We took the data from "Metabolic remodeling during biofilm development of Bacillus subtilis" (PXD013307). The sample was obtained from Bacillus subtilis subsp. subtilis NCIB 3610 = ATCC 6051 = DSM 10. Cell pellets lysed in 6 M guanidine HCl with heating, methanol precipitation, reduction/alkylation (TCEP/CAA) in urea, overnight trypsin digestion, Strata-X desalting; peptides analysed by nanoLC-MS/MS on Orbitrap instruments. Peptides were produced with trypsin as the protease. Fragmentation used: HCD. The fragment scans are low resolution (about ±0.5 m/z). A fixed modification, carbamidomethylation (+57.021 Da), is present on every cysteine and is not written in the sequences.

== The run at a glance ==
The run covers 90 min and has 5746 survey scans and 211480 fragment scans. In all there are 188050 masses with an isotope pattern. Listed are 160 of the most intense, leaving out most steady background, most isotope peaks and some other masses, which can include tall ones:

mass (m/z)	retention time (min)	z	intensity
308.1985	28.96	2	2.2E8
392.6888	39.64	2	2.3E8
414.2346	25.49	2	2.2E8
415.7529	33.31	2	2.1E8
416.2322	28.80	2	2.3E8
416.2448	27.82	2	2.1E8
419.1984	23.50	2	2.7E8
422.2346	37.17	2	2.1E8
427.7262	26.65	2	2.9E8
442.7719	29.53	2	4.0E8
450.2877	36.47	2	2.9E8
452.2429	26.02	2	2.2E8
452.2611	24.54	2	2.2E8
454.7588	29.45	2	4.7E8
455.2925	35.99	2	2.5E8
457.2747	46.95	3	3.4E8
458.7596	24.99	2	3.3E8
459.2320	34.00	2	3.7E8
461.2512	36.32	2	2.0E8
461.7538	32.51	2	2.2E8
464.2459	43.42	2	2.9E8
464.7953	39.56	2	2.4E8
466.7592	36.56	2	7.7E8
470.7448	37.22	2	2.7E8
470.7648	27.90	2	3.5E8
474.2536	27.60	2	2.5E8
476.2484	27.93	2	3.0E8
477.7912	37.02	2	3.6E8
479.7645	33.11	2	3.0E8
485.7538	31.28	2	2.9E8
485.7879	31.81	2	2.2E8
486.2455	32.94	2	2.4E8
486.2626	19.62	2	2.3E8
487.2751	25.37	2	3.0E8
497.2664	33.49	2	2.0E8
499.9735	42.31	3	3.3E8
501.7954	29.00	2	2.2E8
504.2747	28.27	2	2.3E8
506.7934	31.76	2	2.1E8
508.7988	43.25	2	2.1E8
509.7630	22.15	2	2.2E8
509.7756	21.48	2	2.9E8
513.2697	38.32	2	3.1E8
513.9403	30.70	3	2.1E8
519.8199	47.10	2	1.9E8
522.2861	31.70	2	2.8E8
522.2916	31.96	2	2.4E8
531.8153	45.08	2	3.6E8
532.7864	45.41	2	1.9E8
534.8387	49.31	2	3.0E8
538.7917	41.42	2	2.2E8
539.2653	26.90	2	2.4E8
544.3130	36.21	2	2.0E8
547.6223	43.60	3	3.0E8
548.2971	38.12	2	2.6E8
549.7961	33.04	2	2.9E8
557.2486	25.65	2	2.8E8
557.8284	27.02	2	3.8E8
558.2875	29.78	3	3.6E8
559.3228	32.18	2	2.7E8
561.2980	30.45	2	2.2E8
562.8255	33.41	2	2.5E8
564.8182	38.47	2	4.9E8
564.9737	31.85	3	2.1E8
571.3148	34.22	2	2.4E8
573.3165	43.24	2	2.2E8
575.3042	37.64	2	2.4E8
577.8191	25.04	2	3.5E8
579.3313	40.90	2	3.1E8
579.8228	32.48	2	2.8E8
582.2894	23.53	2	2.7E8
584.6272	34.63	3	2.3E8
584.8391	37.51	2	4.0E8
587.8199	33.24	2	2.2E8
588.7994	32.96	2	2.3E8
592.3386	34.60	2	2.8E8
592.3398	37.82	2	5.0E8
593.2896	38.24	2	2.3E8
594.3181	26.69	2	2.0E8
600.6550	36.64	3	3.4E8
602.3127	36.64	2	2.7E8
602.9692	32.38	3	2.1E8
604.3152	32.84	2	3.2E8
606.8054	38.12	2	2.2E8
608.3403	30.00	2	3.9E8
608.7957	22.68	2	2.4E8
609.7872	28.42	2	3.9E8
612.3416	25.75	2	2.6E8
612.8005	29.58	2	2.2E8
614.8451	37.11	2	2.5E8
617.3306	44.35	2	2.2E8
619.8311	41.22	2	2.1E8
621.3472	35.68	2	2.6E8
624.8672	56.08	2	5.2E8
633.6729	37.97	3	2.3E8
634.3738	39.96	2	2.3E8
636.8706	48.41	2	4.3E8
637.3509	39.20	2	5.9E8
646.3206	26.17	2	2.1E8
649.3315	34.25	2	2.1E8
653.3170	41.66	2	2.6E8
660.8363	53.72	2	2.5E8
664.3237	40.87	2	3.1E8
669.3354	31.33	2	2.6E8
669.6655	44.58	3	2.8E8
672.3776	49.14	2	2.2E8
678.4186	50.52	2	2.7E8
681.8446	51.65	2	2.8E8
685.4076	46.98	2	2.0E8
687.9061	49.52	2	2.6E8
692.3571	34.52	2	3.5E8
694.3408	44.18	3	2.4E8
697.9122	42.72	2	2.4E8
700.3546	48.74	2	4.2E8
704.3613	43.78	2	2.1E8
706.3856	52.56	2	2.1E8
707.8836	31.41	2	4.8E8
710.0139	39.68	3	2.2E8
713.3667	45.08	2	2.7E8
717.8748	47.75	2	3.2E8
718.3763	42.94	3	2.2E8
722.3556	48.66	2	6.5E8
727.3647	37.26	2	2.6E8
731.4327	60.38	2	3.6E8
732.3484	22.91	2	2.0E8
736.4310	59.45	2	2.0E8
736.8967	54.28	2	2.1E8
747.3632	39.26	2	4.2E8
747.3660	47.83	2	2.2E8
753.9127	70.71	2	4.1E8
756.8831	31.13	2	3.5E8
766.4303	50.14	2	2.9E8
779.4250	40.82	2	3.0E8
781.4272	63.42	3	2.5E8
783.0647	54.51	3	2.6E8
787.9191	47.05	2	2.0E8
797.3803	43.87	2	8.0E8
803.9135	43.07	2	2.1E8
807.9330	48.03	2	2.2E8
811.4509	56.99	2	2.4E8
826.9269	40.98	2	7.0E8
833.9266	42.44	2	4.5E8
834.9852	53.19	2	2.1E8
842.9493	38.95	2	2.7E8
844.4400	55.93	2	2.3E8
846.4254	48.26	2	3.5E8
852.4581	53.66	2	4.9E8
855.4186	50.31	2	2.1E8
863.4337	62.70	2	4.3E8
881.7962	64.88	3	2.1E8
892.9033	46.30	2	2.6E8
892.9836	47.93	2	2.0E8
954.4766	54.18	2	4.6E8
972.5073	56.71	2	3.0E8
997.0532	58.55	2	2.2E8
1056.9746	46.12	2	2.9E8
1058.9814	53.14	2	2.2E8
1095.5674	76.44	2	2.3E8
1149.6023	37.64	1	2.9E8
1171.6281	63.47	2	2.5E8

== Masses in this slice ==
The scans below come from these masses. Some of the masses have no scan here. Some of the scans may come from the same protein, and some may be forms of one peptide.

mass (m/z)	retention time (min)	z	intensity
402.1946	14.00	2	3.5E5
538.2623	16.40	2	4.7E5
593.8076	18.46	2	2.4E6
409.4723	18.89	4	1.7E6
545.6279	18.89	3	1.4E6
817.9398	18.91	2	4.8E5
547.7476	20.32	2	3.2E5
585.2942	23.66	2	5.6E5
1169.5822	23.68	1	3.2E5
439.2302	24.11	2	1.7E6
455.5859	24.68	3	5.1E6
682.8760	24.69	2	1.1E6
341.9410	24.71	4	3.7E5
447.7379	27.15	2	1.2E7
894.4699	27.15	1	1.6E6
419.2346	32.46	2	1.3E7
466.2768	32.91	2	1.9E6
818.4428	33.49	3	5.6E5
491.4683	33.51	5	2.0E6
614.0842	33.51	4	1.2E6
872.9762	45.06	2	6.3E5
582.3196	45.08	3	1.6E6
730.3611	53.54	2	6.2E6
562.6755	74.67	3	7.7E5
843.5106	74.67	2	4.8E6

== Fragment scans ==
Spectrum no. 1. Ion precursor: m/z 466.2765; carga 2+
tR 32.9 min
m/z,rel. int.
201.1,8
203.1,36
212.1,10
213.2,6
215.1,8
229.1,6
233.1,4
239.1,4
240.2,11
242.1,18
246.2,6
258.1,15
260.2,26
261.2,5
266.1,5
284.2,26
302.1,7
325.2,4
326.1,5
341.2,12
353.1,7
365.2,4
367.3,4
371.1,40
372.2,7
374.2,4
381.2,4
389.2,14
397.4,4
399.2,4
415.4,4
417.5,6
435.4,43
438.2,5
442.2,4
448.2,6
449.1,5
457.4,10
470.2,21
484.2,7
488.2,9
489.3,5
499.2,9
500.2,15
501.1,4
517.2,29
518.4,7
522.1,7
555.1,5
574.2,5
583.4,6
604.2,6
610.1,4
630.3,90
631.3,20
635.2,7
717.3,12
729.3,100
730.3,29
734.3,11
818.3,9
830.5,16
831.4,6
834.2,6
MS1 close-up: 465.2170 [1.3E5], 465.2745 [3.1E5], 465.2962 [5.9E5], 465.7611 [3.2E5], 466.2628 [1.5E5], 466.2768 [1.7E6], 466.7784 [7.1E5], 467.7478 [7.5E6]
Assignments:
- b2, 203.1
- y2-H2O, 242.1
- y2, 260.2
- b3-H2O, 284.2
- b3, 302.1
- y6 2+, 365.2
- y3-H2O, 371.1
- y3, 389.2
- parent-H2O 2+, 457.4
- y4-H2O, 499.2
- y4-NH3, 500.2
- y4-NH3 iso1, 501.1
- y4, 517.2
- y4 iso1, 518.4
- y5, 630.3
- y5 iso1, 631.3
- y6, 729.3
- y6 iso1, 730.3
- y7, 830.5
- y7 iso1, 831.4
Proposed peptide: TTVLQEIK
Assignment confidence: confident, 99%

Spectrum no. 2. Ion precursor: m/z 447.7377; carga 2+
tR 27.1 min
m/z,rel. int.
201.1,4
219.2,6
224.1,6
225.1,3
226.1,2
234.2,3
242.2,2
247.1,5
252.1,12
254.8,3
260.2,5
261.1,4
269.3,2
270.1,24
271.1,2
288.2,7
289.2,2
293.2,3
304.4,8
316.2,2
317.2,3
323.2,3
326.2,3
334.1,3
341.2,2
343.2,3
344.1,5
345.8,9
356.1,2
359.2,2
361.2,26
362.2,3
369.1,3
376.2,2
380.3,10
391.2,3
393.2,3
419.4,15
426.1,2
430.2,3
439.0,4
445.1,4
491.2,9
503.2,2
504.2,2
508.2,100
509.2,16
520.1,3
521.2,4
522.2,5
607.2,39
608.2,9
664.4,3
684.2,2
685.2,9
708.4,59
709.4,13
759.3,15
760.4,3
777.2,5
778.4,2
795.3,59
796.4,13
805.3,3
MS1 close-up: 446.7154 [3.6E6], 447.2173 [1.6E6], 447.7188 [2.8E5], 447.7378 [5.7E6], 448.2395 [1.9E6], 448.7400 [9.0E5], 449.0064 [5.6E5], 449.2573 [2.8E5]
Assignments:
- a3, 260.2
- b3-H2O, 270.1
- b3, 288.2
- y3-H2O, 343.2
- y3-NH3, 344.1
- y6-H2O 2+, 345.8
- y3, 361.2
- y3 iso1, 362.2
- b4-H2O, 369.1
- y4-NH3, 491.2
- y4, 508.2
- y4 iso1, 509.2
- y5, 607.2
- y5 iso1, 608.2
- y6, 708.4
- y6 iso1, 709.4
- y7, 795.3
- y7 iso1, 796.4
Proposed peptide: VSTVFGER
Assignment confidence: confident, 99%

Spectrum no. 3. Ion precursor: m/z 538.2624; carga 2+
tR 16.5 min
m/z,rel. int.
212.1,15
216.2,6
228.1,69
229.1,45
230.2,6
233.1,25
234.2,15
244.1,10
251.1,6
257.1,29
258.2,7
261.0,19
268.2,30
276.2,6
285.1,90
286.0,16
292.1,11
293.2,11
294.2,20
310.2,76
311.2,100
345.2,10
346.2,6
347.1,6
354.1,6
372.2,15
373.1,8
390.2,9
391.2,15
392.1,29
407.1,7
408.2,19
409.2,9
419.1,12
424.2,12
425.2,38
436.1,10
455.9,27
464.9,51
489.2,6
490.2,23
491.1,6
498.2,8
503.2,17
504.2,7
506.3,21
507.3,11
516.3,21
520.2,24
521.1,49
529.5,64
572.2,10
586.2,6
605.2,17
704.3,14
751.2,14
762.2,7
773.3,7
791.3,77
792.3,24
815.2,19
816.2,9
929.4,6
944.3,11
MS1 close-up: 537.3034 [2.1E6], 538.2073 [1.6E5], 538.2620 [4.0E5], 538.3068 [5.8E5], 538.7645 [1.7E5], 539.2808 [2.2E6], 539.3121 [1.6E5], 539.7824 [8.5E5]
Assignments:
- y2-H2O, 216.2
- a2, 257.1
- b2, 285.1
- b3-H2O, 354.1
- b3, 372.2
- y4, 419.1
- y9 2+, 464.9
- y5, 490.2
- y5 iso1, 491.1
- parent-H2O 2+, 529.5
- b5, 586.2
- y6, 605.2
- y7, 704.3
- y8-H2O, 773.3
- y8, 791.3
- y8 iso1, 792.3
- b9, 929.4
Proposed peptide: FHSVDAGQSK
Assignment confidence: confident, 99%

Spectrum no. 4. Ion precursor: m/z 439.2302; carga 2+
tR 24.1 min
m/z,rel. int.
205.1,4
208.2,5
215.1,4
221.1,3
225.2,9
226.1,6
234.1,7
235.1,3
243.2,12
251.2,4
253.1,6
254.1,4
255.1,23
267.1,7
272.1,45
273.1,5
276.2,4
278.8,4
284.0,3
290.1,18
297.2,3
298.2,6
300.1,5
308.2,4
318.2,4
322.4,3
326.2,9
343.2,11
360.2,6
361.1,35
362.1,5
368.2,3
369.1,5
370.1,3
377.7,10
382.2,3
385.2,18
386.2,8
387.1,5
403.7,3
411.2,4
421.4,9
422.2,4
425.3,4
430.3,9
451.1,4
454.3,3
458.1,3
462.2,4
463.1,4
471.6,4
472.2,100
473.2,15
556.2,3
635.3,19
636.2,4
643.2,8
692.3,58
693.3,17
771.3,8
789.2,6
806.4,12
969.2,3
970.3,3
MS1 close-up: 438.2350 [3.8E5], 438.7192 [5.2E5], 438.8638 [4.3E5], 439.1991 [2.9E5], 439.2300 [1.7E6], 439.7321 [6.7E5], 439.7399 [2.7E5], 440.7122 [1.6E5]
Assignments:
- a3, 215.1
- b3, 243.2
- y2-NH3, 255.1
- y2, 272.1
- y3-NH3, 368.2
- y3, 385.2
- y7 2+, 403.7
- parent-H2O 2+, 430.3
- y4-H2O, 454.3
- y4, 472.2
- y4 iso1, 473.2
- y5, 635.3
- y5 iso1, 636.2
- y6, 692.3
- y6 iso1, 693.3
- y7, 806.4
Proposed peptide: ANGYSIPR
Assignment confidence: confident, 99%

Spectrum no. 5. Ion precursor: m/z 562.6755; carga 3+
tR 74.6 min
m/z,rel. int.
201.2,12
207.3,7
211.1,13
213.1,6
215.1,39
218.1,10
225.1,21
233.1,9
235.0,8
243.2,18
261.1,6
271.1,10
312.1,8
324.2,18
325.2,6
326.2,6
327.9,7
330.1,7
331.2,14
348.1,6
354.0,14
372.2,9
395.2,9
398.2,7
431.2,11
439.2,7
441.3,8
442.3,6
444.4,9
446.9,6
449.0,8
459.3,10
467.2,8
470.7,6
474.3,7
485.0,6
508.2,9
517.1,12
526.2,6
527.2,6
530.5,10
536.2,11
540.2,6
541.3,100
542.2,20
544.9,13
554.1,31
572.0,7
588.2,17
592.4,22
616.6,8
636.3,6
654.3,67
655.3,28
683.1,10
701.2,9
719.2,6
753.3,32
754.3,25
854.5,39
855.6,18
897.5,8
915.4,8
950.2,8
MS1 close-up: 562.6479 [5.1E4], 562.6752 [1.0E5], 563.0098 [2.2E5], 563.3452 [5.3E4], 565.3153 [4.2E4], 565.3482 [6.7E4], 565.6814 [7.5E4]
Assignments:
- a2, 215.1
- y2, 218.1
- b2-H2O, 225.1
- b2 or b4 2+, 243.2
- y5 2+, 271.1
- y3, 331.2
- b3-H2O, 354.0
- b3, 372.2
- y4, 444.4
- y5, 541.3
- y5 iso1, 542.2
- y11-H2O 2+, 592.4
- y6-H2O, 636.3
- y6, 654.3
- y6 iso1, 655.3
- b6-H2O, 701.2
- b6, 719.2
- y7, 753.3
- y8, 854.5
- y8 iso1, 855.6
- b8-H2O, 915.4
Proposed peptide: EIELSFLTVLPLIAK
Assignment confidence: confident, 99%

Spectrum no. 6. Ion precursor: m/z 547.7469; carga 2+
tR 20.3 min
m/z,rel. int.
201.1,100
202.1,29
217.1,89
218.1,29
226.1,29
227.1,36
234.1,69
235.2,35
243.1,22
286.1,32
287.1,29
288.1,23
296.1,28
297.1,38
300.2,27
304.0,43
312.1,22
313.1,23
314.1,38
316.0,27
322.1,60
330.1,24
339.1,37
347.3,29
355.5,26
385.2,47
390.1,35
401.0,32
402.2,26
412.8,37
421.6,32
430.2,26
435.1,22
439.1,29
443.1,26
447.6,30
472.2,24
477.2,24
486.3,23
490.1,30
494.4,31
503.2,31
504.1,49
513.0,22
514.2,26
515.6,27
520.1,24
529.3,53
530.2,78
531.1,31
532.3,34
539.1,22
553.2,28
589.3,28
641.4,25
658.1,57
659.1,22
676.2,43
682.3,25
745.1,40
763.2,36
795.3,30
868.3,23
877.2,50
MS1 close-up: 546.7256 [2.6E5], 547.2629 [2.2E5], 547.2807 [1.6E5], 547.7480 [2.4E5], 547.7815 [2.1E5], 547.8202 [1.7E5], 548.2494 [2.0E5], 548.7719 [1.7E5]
Assignments: none made
Proposed peptide: unassigned

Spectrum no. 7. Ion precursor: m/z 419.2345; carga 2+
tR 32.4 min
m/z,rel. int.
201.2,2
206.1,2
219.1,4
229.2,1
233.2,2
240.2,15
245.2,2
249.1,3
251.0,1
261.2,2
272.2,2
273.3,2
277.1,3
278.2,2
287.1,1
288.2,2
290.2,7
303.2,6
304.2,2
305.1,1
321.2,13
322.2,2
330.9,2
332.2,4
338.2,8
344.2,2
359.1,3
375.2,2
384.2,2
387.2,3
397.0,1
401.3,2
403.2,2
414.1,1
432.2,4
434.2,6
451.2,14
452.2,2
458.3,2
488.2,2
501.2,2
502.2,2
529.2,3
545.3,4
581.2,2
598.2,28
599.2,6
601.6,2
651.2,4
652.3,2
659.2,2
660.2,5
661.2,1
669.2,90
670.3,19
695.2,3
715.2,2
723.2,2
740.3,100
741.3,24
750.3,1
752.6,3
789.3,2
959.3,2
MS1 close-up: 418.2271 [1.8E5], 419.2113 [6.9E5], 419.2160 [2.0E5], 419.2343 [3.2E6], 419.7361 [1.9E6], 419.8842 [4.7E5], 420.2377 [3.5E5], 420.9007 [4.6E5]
Assignments:
- b3, 240.2
- y2-NH3, 321.2
- y2, 338.2
- b4, 387.2
- y3-NH3, 434.2
- y3, 451.2
- y3 iso1, 452.2
- y4-NH3, 581.2
- y4, 598.2
- y4 iso1, 599.2
- y5, 669.2
- y5 iso1, 670.3
- y6, 740.3
- y6 iso1, 741.3
Proposed peptide: PAAFLYR
Assignment confidence: confident, 99%

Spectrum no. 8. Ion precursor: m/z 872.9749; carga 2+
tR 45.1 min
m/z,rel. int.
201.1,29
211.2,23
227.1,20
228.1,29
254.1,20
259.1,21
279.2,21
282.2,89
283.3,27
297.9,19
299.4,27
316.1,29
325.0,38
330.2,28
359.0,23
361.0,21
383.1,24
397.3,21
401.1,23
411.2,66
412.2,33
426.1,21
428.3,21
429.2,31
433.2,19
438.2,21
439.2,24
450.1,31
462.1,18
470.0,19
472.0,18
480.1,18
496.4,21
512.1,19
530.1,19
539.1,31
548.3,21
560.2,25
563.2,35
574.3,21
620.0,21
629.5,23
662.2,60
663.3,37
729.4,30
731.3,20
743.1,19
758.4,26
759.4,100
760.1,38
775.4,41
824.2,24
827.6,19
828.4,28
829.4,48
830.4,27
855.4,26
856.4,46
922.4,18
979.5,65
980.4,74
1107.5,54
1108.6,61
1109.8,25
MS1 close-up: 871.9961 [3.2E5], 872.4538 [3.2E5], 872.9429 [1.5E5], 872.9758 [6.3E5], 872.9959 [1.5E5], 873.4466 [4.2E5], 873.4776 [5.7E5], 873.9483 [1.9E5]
Assignments:
- b2, 228.1
- b3, 325.0
- y3, 450.1
- y4, 563.2
- y5, 662.2
- y13 2+, 759.4
- y6, 775.4
- y7, 922.4
- y8, 979.5
- y9, 1107.5
Proposed peptide: VKPALEQGFIVLCDR
Assignment confidence: confident, 99%

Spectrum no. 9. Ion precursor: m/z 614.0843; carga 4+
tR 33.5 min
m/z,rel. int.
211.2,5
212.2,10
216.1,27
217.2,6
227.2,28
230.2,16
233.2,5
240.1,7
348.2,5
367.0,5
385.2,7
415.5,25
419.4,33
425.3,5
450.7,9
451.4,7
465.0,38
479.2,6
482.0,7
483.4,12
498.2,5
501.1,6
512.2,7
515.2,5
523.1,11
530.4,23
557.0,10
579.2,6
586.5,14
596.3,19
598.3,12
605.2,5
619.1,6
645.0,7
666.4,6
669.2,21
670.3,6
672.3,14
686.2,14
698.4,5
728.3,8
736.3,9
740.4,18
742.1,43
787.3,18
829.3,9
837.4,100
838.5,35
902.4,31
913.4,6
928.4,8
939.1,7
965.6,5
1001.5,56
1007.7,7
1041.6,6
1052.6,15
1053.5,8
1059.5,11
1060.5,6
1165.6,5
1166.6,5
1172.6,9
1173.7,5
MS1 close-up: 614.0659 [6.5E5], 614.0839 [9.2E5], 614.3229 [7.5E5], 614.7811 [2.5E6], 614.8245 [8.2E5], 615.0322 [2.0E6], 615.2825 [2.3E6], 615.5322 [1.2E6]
Against scan 7, this peptide measures about 1615.85 Da heavier. Shared peaks include scan 7's y3, y4, y5 and y6.
Assignments:
- b2, 230.2
- y7 2+, 419.4
- y3, 451.4
- y8 2+, 483.4
- b10 2+, 579.2
- y4, 598.3
- b11 2+, 645.0
- y5, 669.2
- y5 iso1, 670.3
- y17 3+, 672.3
- y12 2+, 698.4
- y6, 740.4
- y19 3+, 742.1
- y7, 837.4
- y7 iso1, 838.5
- b17 2+, 928.4
- y16 2+, 939.1
- y8, 965.6
- y17 2+, 1007.7
- y9, 1052.6
- y9 iso1, 1053.5
- y10, 1165.6
Proposed peptide: TKPIHTQHDVMISKPAAFLYR
Assignment confidence: confident, 99%

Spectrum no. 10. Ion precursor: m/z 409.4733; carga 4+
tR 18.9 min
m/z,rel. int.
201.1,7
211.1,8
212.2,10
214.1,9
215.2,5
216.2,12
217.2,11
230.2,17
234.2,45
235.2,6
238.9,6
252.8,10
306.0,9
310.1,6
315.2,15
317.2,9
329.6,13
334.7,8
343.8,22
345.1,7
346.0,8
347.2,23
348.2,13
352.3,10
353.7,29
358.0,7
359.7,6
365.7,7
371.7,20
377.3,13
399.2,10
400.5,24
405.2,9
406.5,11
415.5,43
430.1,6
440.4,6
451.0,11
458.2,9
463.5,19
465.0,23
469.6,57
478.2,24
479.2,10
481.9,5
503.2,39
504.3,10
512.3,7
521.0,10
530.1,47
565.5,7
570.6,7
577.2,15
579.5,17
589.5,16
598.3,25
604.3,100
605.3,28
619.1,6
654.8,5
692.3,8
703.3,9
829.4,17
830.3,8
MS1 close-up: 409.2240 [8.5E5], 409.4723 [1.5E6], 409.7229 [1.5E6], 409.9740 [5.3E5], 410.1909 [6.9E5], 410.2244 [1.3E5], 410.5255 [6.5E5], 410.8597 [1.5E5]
Against scan 9, this peptide measures about 818.44 Da lighter. The peaks in common include scan 9's b2 and b10 2+. Moved by the same mass, divided by the ion's charge: scan 9's y9 to 234.2 (y2 here), y10 to 347.2 (y3 here), y17 2+ to 598.3 (y10 2+ here), y19 3+ to 469.6 (y12 3+ here).
Assignments:
- y2-H2O, 216.2
- b2, 230.2
- y2, 234.2
- b3-NH3, 310.1
- y3, 347.2
- y9 3+ or b9 3+, 353.7
- parent-H2O 4+, 405.2
- y7 2+, 415.5
- b4, 440.4
- y12 3+, 469.6
- y4, 478.2
- y9 2+ or b9 2+, 530.1
- y5 or b5, 577.2
- b10 2+, 579.5
- y10 2+, 598.3
- y11 2+, 654.8
- y6, 692.3
- y12 2+, 703.3
- y7, 829.4
- y7 iso1, 830.3
Proposed peptide: TKPIHTQHDVMISK
Assignment confidence: confident, 99%

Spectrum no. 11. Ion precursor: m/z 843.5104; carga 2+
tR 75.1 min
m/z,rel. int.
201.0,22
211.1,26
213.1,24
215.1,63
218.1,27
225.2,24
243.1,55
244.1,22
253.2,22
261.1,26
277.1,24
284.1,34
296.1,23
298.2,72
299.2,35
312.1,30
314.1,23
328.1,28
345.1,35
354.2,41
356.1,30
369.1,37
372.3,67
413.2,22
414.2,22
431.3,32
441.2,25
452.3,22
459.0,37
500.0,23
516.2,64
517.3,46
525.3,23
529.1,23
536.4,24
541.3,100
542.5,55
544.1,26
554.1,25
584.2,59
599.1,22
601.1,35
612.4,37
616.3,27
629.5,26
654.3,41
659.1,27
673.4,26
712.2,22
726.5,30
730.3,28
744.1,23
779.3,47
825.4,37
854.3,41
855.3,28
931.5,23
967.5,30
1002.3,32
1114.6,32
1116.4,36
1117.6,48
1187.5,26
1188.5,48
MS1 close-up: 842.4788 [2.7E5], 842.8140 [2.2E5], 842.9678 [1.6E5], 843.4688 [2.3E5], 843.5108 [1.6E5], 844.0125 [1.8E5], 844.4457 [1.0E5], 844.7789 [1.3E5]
Same neutral mass as scan 5, at another charge. Shared peaks include that scan's b3, y2, y5, y6 and y8.
Assignments:
- y2-NH3, 201.0
- a2, 215.1
- y2, 218.1
- b2-H2O, 225.2
- b2, 243.1
- y3-NH3, 314.1
- b3-H2O, 354.2
- b3, 372.3
- y5, 541.3
- a5, 544.1
- b5-H2O, 554.1
- y11 2+, 601.1
- y6, 654.3
- y8, 854.3
- y8 iso1, 855.3
- y9, 967.5
- y10, 1114.6
Proposed peptide: EIELSFLTVLPLIAK
Assignment confidence: confident, 99%

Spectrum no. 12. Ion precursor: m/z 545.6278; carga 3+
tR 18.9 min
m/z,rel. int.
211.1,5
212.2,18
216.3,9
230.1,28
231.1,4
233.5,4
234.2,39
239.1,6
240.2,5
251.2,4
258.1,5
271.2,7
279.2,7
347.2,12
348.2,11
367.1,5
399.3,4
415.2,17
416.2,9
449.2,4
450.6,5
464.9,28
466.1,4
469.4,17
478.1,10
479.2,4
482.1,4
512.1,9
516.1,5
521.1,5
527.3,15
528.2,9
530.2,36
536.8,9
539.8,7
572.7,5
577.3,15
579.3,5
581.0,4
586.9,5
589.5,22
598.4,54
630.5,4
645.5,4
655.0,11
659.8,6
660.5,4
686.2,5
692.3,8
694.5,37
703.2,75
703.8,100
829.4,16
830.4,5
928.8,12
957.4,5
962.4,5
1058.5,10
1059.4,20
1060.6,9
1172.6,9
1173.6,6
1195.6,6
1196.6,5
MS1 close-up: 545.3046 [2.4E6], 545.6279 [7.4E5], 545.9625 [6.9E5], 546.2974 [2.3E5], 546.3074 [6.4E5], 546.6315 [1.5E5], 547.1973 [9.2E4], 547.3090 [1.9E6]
Same neutral mass as scan 10, in a different charge state and at about the same time. The peaks in common include scan 10's y3, y4, y6, y7, y7 2+, y10 2+, y11 2+ and y12 3+.
Assignments:
- b2, 230.1
- y2, 234.2
- y3, 347.2
- y7 2+, 415.2
- y12 3+, 469.4
- y4, 478.1
- y13 3+, 512.1
- y9 2+ or b9 2+, 530.2
- y5 or b5, 577.3
- b10 2+, 579.3
- y10-H2O 2+, 589.5
- y10 2+, 598.4
- y11 2+, 655.0
- y6, 692.3
- y12-H2O 2+, 694.5
- y12 2+, 703.8
- y7, 829.4
- y7 iso1, 830.4
- y8, 957.4
- y9 or b9, 1058.5
- y10, 1195.6
- y10 iso1, 1196.6
Proposed peptide: TKPIHTQHDVMISK
Assignment confidence: confident, 99%

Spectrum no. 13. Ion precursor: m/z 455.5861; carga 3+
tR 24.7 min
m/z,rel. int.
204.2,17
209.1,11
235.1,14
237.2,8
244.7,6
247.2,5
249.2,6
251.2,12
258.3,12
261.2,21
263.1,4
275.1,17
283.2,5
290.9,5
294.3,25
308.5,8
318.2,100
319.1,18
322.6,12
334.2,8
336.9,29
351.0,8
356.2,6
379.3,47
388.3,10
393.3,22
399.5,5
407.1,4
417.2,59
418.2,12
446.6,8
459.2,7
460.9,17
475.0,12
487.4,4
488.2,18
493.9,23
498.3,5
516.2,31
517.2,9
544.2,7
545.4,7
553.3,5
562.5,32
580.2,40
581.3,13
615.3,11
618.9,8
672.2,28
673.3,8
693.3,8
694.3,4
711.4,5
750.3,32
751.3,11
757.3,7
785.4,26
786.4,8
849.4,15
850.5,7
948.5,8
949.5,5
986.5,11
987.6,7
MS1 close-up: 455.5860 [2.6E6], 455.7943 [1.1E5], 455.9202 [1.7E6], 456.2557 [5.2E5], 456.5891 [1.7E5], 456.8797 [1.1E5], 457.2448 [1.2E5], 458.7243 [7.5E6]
Assignments:
- y2, 204.2
- y5 2+, 209.1
- y3, 261.2
- y6 2+, 290.9
- y4, 318.2
- b7 2+, 336.9
- b4, 379.3
- b8 2+, 393.3
- y5, 417.2
- y5 iso1, 418.2
- b9 2+, 475.0
- a5, 488.2
- y10 2+, 493.9
- b5-H2O, 498.3
- b5, 516.2
- b5 iso1, 517.2
- y11 2+, 562.5
- y6, 580.2
- b6, 615.3
- y12 2+, 618.9
- b7, 672.2
- b7 iso1, 673.3
- y7, 693.3
- y7 iso1, 694.3
- y8, 750.3
- y8 iso1, 751.3
- b8, 785.4
- b8 iso1, 786.4
- y9, 849.4
- y9 iso1, 850.5
- b9, 948.5
- b9 iso1, 949.5
- y10, 986.5
- y10 iso1, 987.6
Proposed peptide: GAIHHVGLYVGGGK
Assignment confidence: confident, 99%

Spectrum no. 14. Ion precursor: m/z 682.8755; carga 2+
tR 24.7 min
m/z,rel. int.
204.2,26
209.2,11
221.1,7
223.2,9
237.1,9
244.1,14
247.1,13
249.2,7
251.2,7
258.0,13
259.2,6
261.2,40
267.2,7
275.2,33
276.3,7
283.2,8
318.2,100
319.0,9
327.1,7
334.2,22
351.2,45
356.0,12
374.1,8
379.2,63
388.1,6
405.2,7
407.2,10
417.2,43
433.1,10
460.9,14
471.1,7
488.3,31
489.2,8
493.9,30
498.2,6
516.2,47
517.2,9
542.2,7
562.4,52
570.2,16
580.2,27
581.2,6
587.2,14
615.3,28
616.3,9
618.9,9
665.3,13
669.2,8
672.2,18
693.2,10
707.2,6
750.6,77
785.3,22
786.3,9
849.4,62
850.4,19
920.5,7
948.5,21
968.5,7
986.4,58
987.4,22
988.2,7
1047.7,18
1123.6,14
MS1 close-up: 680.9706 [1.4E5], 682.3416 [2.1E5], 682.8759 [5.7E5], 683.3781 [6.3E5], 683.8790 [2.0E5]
The same neutral mass as scan 13, in a different charge state and at about the same time. The peaks in common include scan 13's y6, y7, y8, y9, y10, y10 2+, y11 2+ and y12 2+.
Assignments:
- y2, 204.2
- y3-NH3, 244.1
- y3, 261.2
- y4, 318.2
- a4, 351.2
- b4, 379.2
- y5, 417.2
- a5, 488.3
- y10 2+, 493.9
- b5-H2O, 498.2
- b5, 516.2
- b5 iso1, 517.2
- y11 2+, 562.4
- y6, 580.2
- y6 iso1, 581.2
- a6, 587.2
- b6, 615.3
- b6 iso1, 616.3
- y12 2+, 618.9
- b7, 672.2
- y7, 693.2
- y8, 750.6
- b8, 785.3
- b8 iso1, 786.3
- y9, 849.4
- y9 iso1, 850.4
- a9, 920.5
- b9, 948.5
- y10-H2O, 968.5
- y10, 986.4
- y10 iso1, 987.4
- b10, 1047.7
- y11, 1123.6
Proposed peptide: GAIHHVGLYVGGGK
Assignment confidence: confident, 99%

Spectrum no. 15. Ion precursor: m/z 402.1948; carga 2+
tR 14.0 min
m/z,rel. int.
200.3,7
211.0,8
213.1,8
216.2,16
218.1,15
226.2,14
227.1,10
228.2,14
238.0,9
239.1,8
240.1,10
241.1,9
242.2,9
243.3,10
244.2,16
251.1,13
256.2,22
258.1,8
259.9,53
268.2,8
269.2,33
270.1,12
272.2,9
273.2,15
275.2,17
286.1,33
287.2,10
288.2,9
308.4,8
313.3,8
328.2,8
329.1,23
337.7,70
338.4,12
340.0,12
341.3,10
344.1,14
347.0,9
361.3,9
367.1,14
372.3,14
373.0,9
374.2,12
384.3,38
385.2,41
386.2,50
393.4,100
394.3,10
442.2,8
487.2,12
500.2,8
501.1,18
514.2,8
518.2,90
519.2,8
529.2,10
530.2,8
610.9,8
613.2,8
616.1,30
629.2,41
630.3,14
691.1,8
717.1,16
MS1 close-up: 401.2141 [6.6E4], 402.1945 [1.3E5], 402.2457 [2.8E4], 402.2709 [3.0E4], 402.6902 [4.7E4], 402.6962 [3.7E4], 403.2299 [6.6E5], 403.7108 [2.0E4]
Assignments: none made
Proposed peptide: unassigned

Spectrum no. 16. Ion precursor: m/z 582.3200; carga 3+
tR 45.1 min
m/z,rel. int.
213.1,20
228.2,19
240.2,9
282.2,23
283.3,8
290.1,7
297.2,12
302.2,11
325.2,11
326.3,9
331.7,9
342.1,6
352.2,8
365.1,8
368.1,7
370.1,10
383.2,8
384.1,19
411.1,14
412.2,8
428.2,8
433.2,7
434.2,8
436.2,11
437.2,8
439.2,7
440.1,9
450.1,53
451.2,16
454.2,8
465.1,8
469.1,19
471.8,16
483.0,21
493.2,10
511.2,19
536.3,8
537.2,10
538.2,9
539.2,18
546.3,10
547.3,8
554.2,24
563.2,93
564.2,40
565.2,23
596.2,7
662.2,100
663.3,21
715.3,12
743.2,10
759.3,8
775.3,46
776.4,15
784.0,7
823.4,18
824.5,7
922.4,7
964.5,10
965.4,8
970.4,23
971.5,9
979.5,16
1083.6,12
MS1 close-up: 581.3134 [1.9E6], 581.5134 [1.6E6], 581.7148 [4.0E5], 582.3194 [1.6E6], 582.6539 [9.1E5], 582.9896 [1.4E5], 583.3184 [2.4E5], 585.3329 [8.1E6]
Same neutral mass as scan 8, at another charge and at about the same time. Shared peaks include that scan's b3, y3, y4, y5, y6, y7, y8 and y13 2+.
Assignments:
- b2, 228.2
- y4 2+, 282.2
- y2, 290.1
- a3, 297.2
- b3, 325.2
- y5 2+, 331.7
- b7 2+, 384.1
- y3-NH3, 433.2
- y3, 450.1
- y3 iso1, 451.2
- y9 2+, 554.2
- y4, 563.2
- y4 iso1, 564.2
- y5, 662.2
- y5 iso1, 663.3
- y13 2+, 759.3
- y6, 775.3
- y6 iso1, 776.4
- b8 or y14 2+, 823.4
- y7, 922.4
- b9, 970.4
- b9 iso1, 971.5
- y8, 979.5
- b10, 1083.6
Proposed peptide: VKPALEQGFIVLCDR
Assignment confidence: confident, 99%

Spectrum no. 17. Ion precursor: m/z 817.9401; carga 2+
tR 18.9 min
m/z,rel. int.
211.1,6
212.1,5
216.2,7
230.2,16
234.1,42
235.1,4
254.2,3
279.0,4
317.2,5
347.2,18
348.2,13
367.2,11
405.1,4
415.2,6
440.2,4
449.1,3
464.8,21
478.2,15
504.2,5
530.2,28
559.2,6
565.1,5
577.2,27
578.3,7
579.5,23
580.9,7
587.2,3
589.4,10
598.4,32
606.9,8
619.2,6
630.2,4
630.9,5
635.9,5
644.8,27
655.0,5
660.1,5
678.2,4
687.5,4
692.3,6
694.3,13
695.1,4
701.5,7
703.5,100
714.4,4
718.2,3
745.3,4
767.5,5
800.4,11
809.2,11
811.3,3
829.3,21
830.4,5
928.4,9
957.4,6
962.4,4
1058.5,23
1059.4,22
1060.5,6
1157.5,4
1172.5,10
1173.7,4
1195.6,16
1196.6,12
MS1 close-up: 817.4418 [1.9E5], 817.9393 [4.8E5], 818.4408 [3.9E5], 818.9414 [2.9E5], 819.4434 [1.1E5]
Same neutral mass as scan 10, at another charge and at about the same time. Shared peaks include scan 10's y2, y3, y4, y6, y7, y7 2+, y10 2+ and y12 2+.
Assignments:
- b2, 230.2
- y2, 234.1
- y3, 347.2
- y7 2+, 415.2
- b4, 440.2
- y4, 478.2
- y9 2+ or b9 2+, 530.2
- y5 or b5, 577.2
- b10 2+, 579.5
- y10-H2O 2+, 589.4
- y10 2+, 598.4
- b11 2+, 644.8
- y6, 692.3
- y12-H2O 2+, 694.3
- y12 2+, 703.5
- y13 2+, 767.5
- y7-H2O, 811.3
- y7, 829.3
- y7 iso1, 830.4
- y8, 957.4
- y9 or b9, 1058.5
- b10, 1157.5
- y10, 1195.6
- y10 iso1, 1196.6
Proposed peptide: TKPIHTQHDVMISK
Assignment confidence: confident, 99%

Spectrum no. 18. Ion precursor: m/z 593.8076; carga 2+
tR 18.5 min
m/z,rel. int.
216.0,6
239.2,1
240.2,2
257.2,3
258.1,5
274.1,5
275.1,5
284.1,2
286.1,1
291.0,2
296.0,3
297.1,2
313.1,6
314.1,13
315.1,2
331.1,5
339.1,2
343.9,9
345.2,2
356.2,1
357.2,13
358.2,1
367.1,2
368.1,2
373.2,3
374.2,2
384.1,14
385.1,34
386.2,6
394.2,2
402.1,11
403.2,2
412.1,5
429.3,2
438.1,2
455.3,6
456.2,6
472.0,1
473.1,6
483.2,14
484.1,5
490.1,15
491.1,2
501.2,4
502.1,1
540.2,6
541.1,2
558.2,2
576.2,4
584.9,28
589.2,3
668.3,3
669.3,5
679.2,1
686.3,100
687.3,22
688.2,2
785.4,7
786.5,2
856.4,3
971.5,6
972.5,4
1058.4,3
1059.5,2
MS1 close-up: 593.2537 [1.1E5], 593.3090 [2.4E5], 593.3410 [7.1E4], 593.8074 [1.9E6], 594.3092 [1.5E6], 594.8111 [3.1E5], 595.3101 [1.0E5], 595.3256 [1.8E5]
Assignments:
- b2, 216.0
- y2-H2O, 257.2
- y2-NH3, 258.1
- y2, 275.1
- b3-H2O, 313.1
- b3-NH3, 314.1
- b3, 331.1
- y6 2+, 343.9
- b4-H2O or y7-H2O 2+, 384.1
- b4-NH3 or y3-H2O, 385.1
- b4, 402.1
- y3, 403.2
- b5-H2O, 483.2
- y4, 490.1
- y4 iso1, 491.1
- b5, 501.2
- b5 iso1, 502.1
- parent-H2O 2+, 584.9
- y5, 589.2
- y6-H2O, 668.3
- y6, 686.3
- y6 iso1, 687.3
- y7, 785.4
- y7 iso1, 786.5
- y8, 856.4
- y9, 971.5
- y9 iso1, 972.5
- y10, 1058.4
- y10 iso1, 1059.5
Proposed peptide: QSDAVPVSQQK
Assignment confidence: confident, 99%

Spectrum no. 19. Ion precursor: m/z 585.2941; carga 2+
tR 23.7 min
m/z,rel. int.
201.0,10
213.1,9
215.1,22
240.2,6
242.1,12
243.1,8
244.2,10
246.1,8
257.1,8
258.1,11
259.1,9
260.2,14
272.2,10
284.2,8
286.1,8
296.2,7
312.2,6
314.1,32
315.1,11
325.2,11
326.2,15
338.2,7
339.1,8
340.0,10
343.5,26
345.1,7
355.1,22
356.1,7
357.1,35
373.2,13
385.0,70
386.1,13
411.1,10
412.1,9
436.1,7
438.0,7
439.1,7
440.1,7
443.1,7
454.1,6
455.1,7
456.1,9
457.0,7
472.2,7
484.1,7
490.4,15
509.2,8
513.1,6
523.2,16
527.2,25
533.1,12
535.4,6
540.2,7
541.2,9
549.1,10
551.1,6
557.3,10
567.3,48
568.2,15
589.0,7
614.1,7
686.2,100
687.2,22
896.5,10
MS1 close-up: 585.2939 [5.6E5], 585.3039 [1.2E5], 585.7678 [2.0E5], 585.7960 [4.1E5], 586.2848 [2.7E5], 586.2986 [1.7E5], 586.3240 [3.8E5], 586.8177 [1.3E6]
Against scan 18, the neutral mass is about 17.03 Da lighter. Recurring here: scan 18's y4 and y6. Shifted by that mass: scan 18's b3 to 314.1, b4 to 385.0, b5 to 484.1.
Assignments:
- y2-H2O, 257.1
- y2-NH3, 258.1
- a3, 286.1
- b3-H2O, 296.2
- b3, 314.1
- a4, 357.1
- b4, 385.0
- b4 iso1, 386.1
- y4-H2O, 472.2
- b5, 484.1
- y4, 490.4
- y6, 686.2
- y6 iso1, 687.2
Proposed peptide: (pyro)-QSDAVPVSQQK
Assignment confidence: confident, 99%

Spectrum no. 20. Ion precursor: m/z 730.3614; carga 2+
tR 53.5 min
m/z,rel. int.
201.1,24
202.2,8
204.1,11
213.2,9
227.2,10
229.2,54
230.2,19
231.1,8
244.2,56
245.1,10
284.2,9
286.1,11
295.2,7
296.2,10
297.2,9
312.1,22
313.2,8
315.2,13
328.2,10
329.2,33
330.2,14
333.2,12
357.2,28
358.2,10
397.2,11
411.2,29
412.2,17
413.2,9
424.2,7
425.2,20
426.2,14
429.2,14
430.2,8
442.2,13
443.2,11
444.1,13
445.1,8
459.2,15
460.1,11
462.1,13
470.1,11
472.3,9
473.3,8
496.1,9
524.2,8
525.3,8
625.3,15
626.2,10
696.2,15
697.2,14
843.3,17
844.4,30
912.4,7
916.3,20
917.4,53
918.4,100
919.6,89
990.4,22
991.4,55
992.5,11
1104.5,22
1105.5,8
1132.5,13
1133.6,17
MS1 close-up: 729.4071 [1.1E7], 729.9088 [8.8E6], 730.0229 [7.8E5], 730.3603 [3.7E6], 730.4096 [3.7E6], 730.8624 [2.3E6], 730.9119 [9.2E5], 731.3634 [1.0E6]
Assignments:
- y2, 204.1
- b3, 244.2
- a4, 329.2
- y3, 333.2
- b4, 357.2
- a5, 442.2
- y4-H2O, 444.1
- y4, 462.1
- b5, 470.1
- y5, 625.3
- y6, 696.2
- y7, 843.3
- y8, 990.4
Proposed peptide: AGDLLFFAYEEGK
Assignment confidence: confident, 99%

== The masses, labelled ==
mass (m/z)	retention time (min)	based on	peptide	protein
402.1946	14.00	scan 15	no label	-
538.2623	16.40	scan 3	FHSVDAGQSK	tmk
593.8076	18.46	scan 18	QSDAVPVSQQK	ykfC
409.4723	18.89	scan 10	TKPIHTQHDVMISK	ykfC
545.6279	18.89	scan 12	TKPIHTQHDVMISK	ykfC
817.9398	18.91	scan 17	TKPIHTQHDVMISK	ykfC
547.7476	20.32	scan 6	no label	-
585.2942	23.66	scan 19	(pyro)-QSDAVPVSQQK	ykfC
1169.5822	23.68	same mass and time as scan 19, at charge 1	(pyro)-QSDAVPVSQQK	ykfC
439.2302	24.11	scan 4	ANGYSIPR	ykfC
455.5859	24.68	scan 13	GAIHHVGLYVGGGK	ykfC
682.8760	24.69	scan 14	GAIHHVGLYVGGGK	ykfC
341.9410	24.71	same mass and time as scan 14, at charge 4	GAIHHVGLYVGGGK	ykfC
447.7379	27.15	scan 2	VSTVFGER	ykfC
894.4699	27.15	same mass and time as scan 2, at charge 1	VSTVFGER	ykfC
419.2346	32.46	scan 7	PAAFLYR	ykfC
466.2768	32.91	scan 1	TTVLQEIK	tmk
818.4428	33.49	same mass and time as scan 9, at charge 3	TKPIHTQHDVMISKPAAFLYR	ykfC
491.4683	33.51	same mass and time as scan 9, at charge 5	TKPIHTQHDVMISKPAAFLYR	ykfC
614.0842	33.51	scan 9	TKPIHTQHDVMISKPAAFLYR	ykfC
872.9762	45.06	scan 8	VKPALEQGFIVLCDR	tmk
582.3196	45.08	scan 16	VKPALEQGFIVLCDR	tmk
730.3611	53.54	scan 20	AGDLLFFAYEEGK	ykfC
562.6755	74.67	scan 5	EIELSFLTVLPLIAK	ykfC
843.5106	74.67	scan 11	EIELSFLTVLPLIAK	ykfC

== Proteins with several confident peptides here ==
- Scans 1, 3, 8 and 16: 3 peptides of Thymidylate kinase (tmk, P37537). These scans cover residues 17-24, 82-96 and 183-192 of its 212 residues.
- Scans 2, 4, 5, 7, 9, 10, 11, 12, 13, 14, 17, 18, 19 and 20: 9 peptides of Gamma-D-glutamyl-L-lysine dipeptidyl-peptidase (ykfC, O35010). These scans cover residues 102-122, 128-142, 149-156, 160-170, 210-217 and 236-262 of its 296 residues.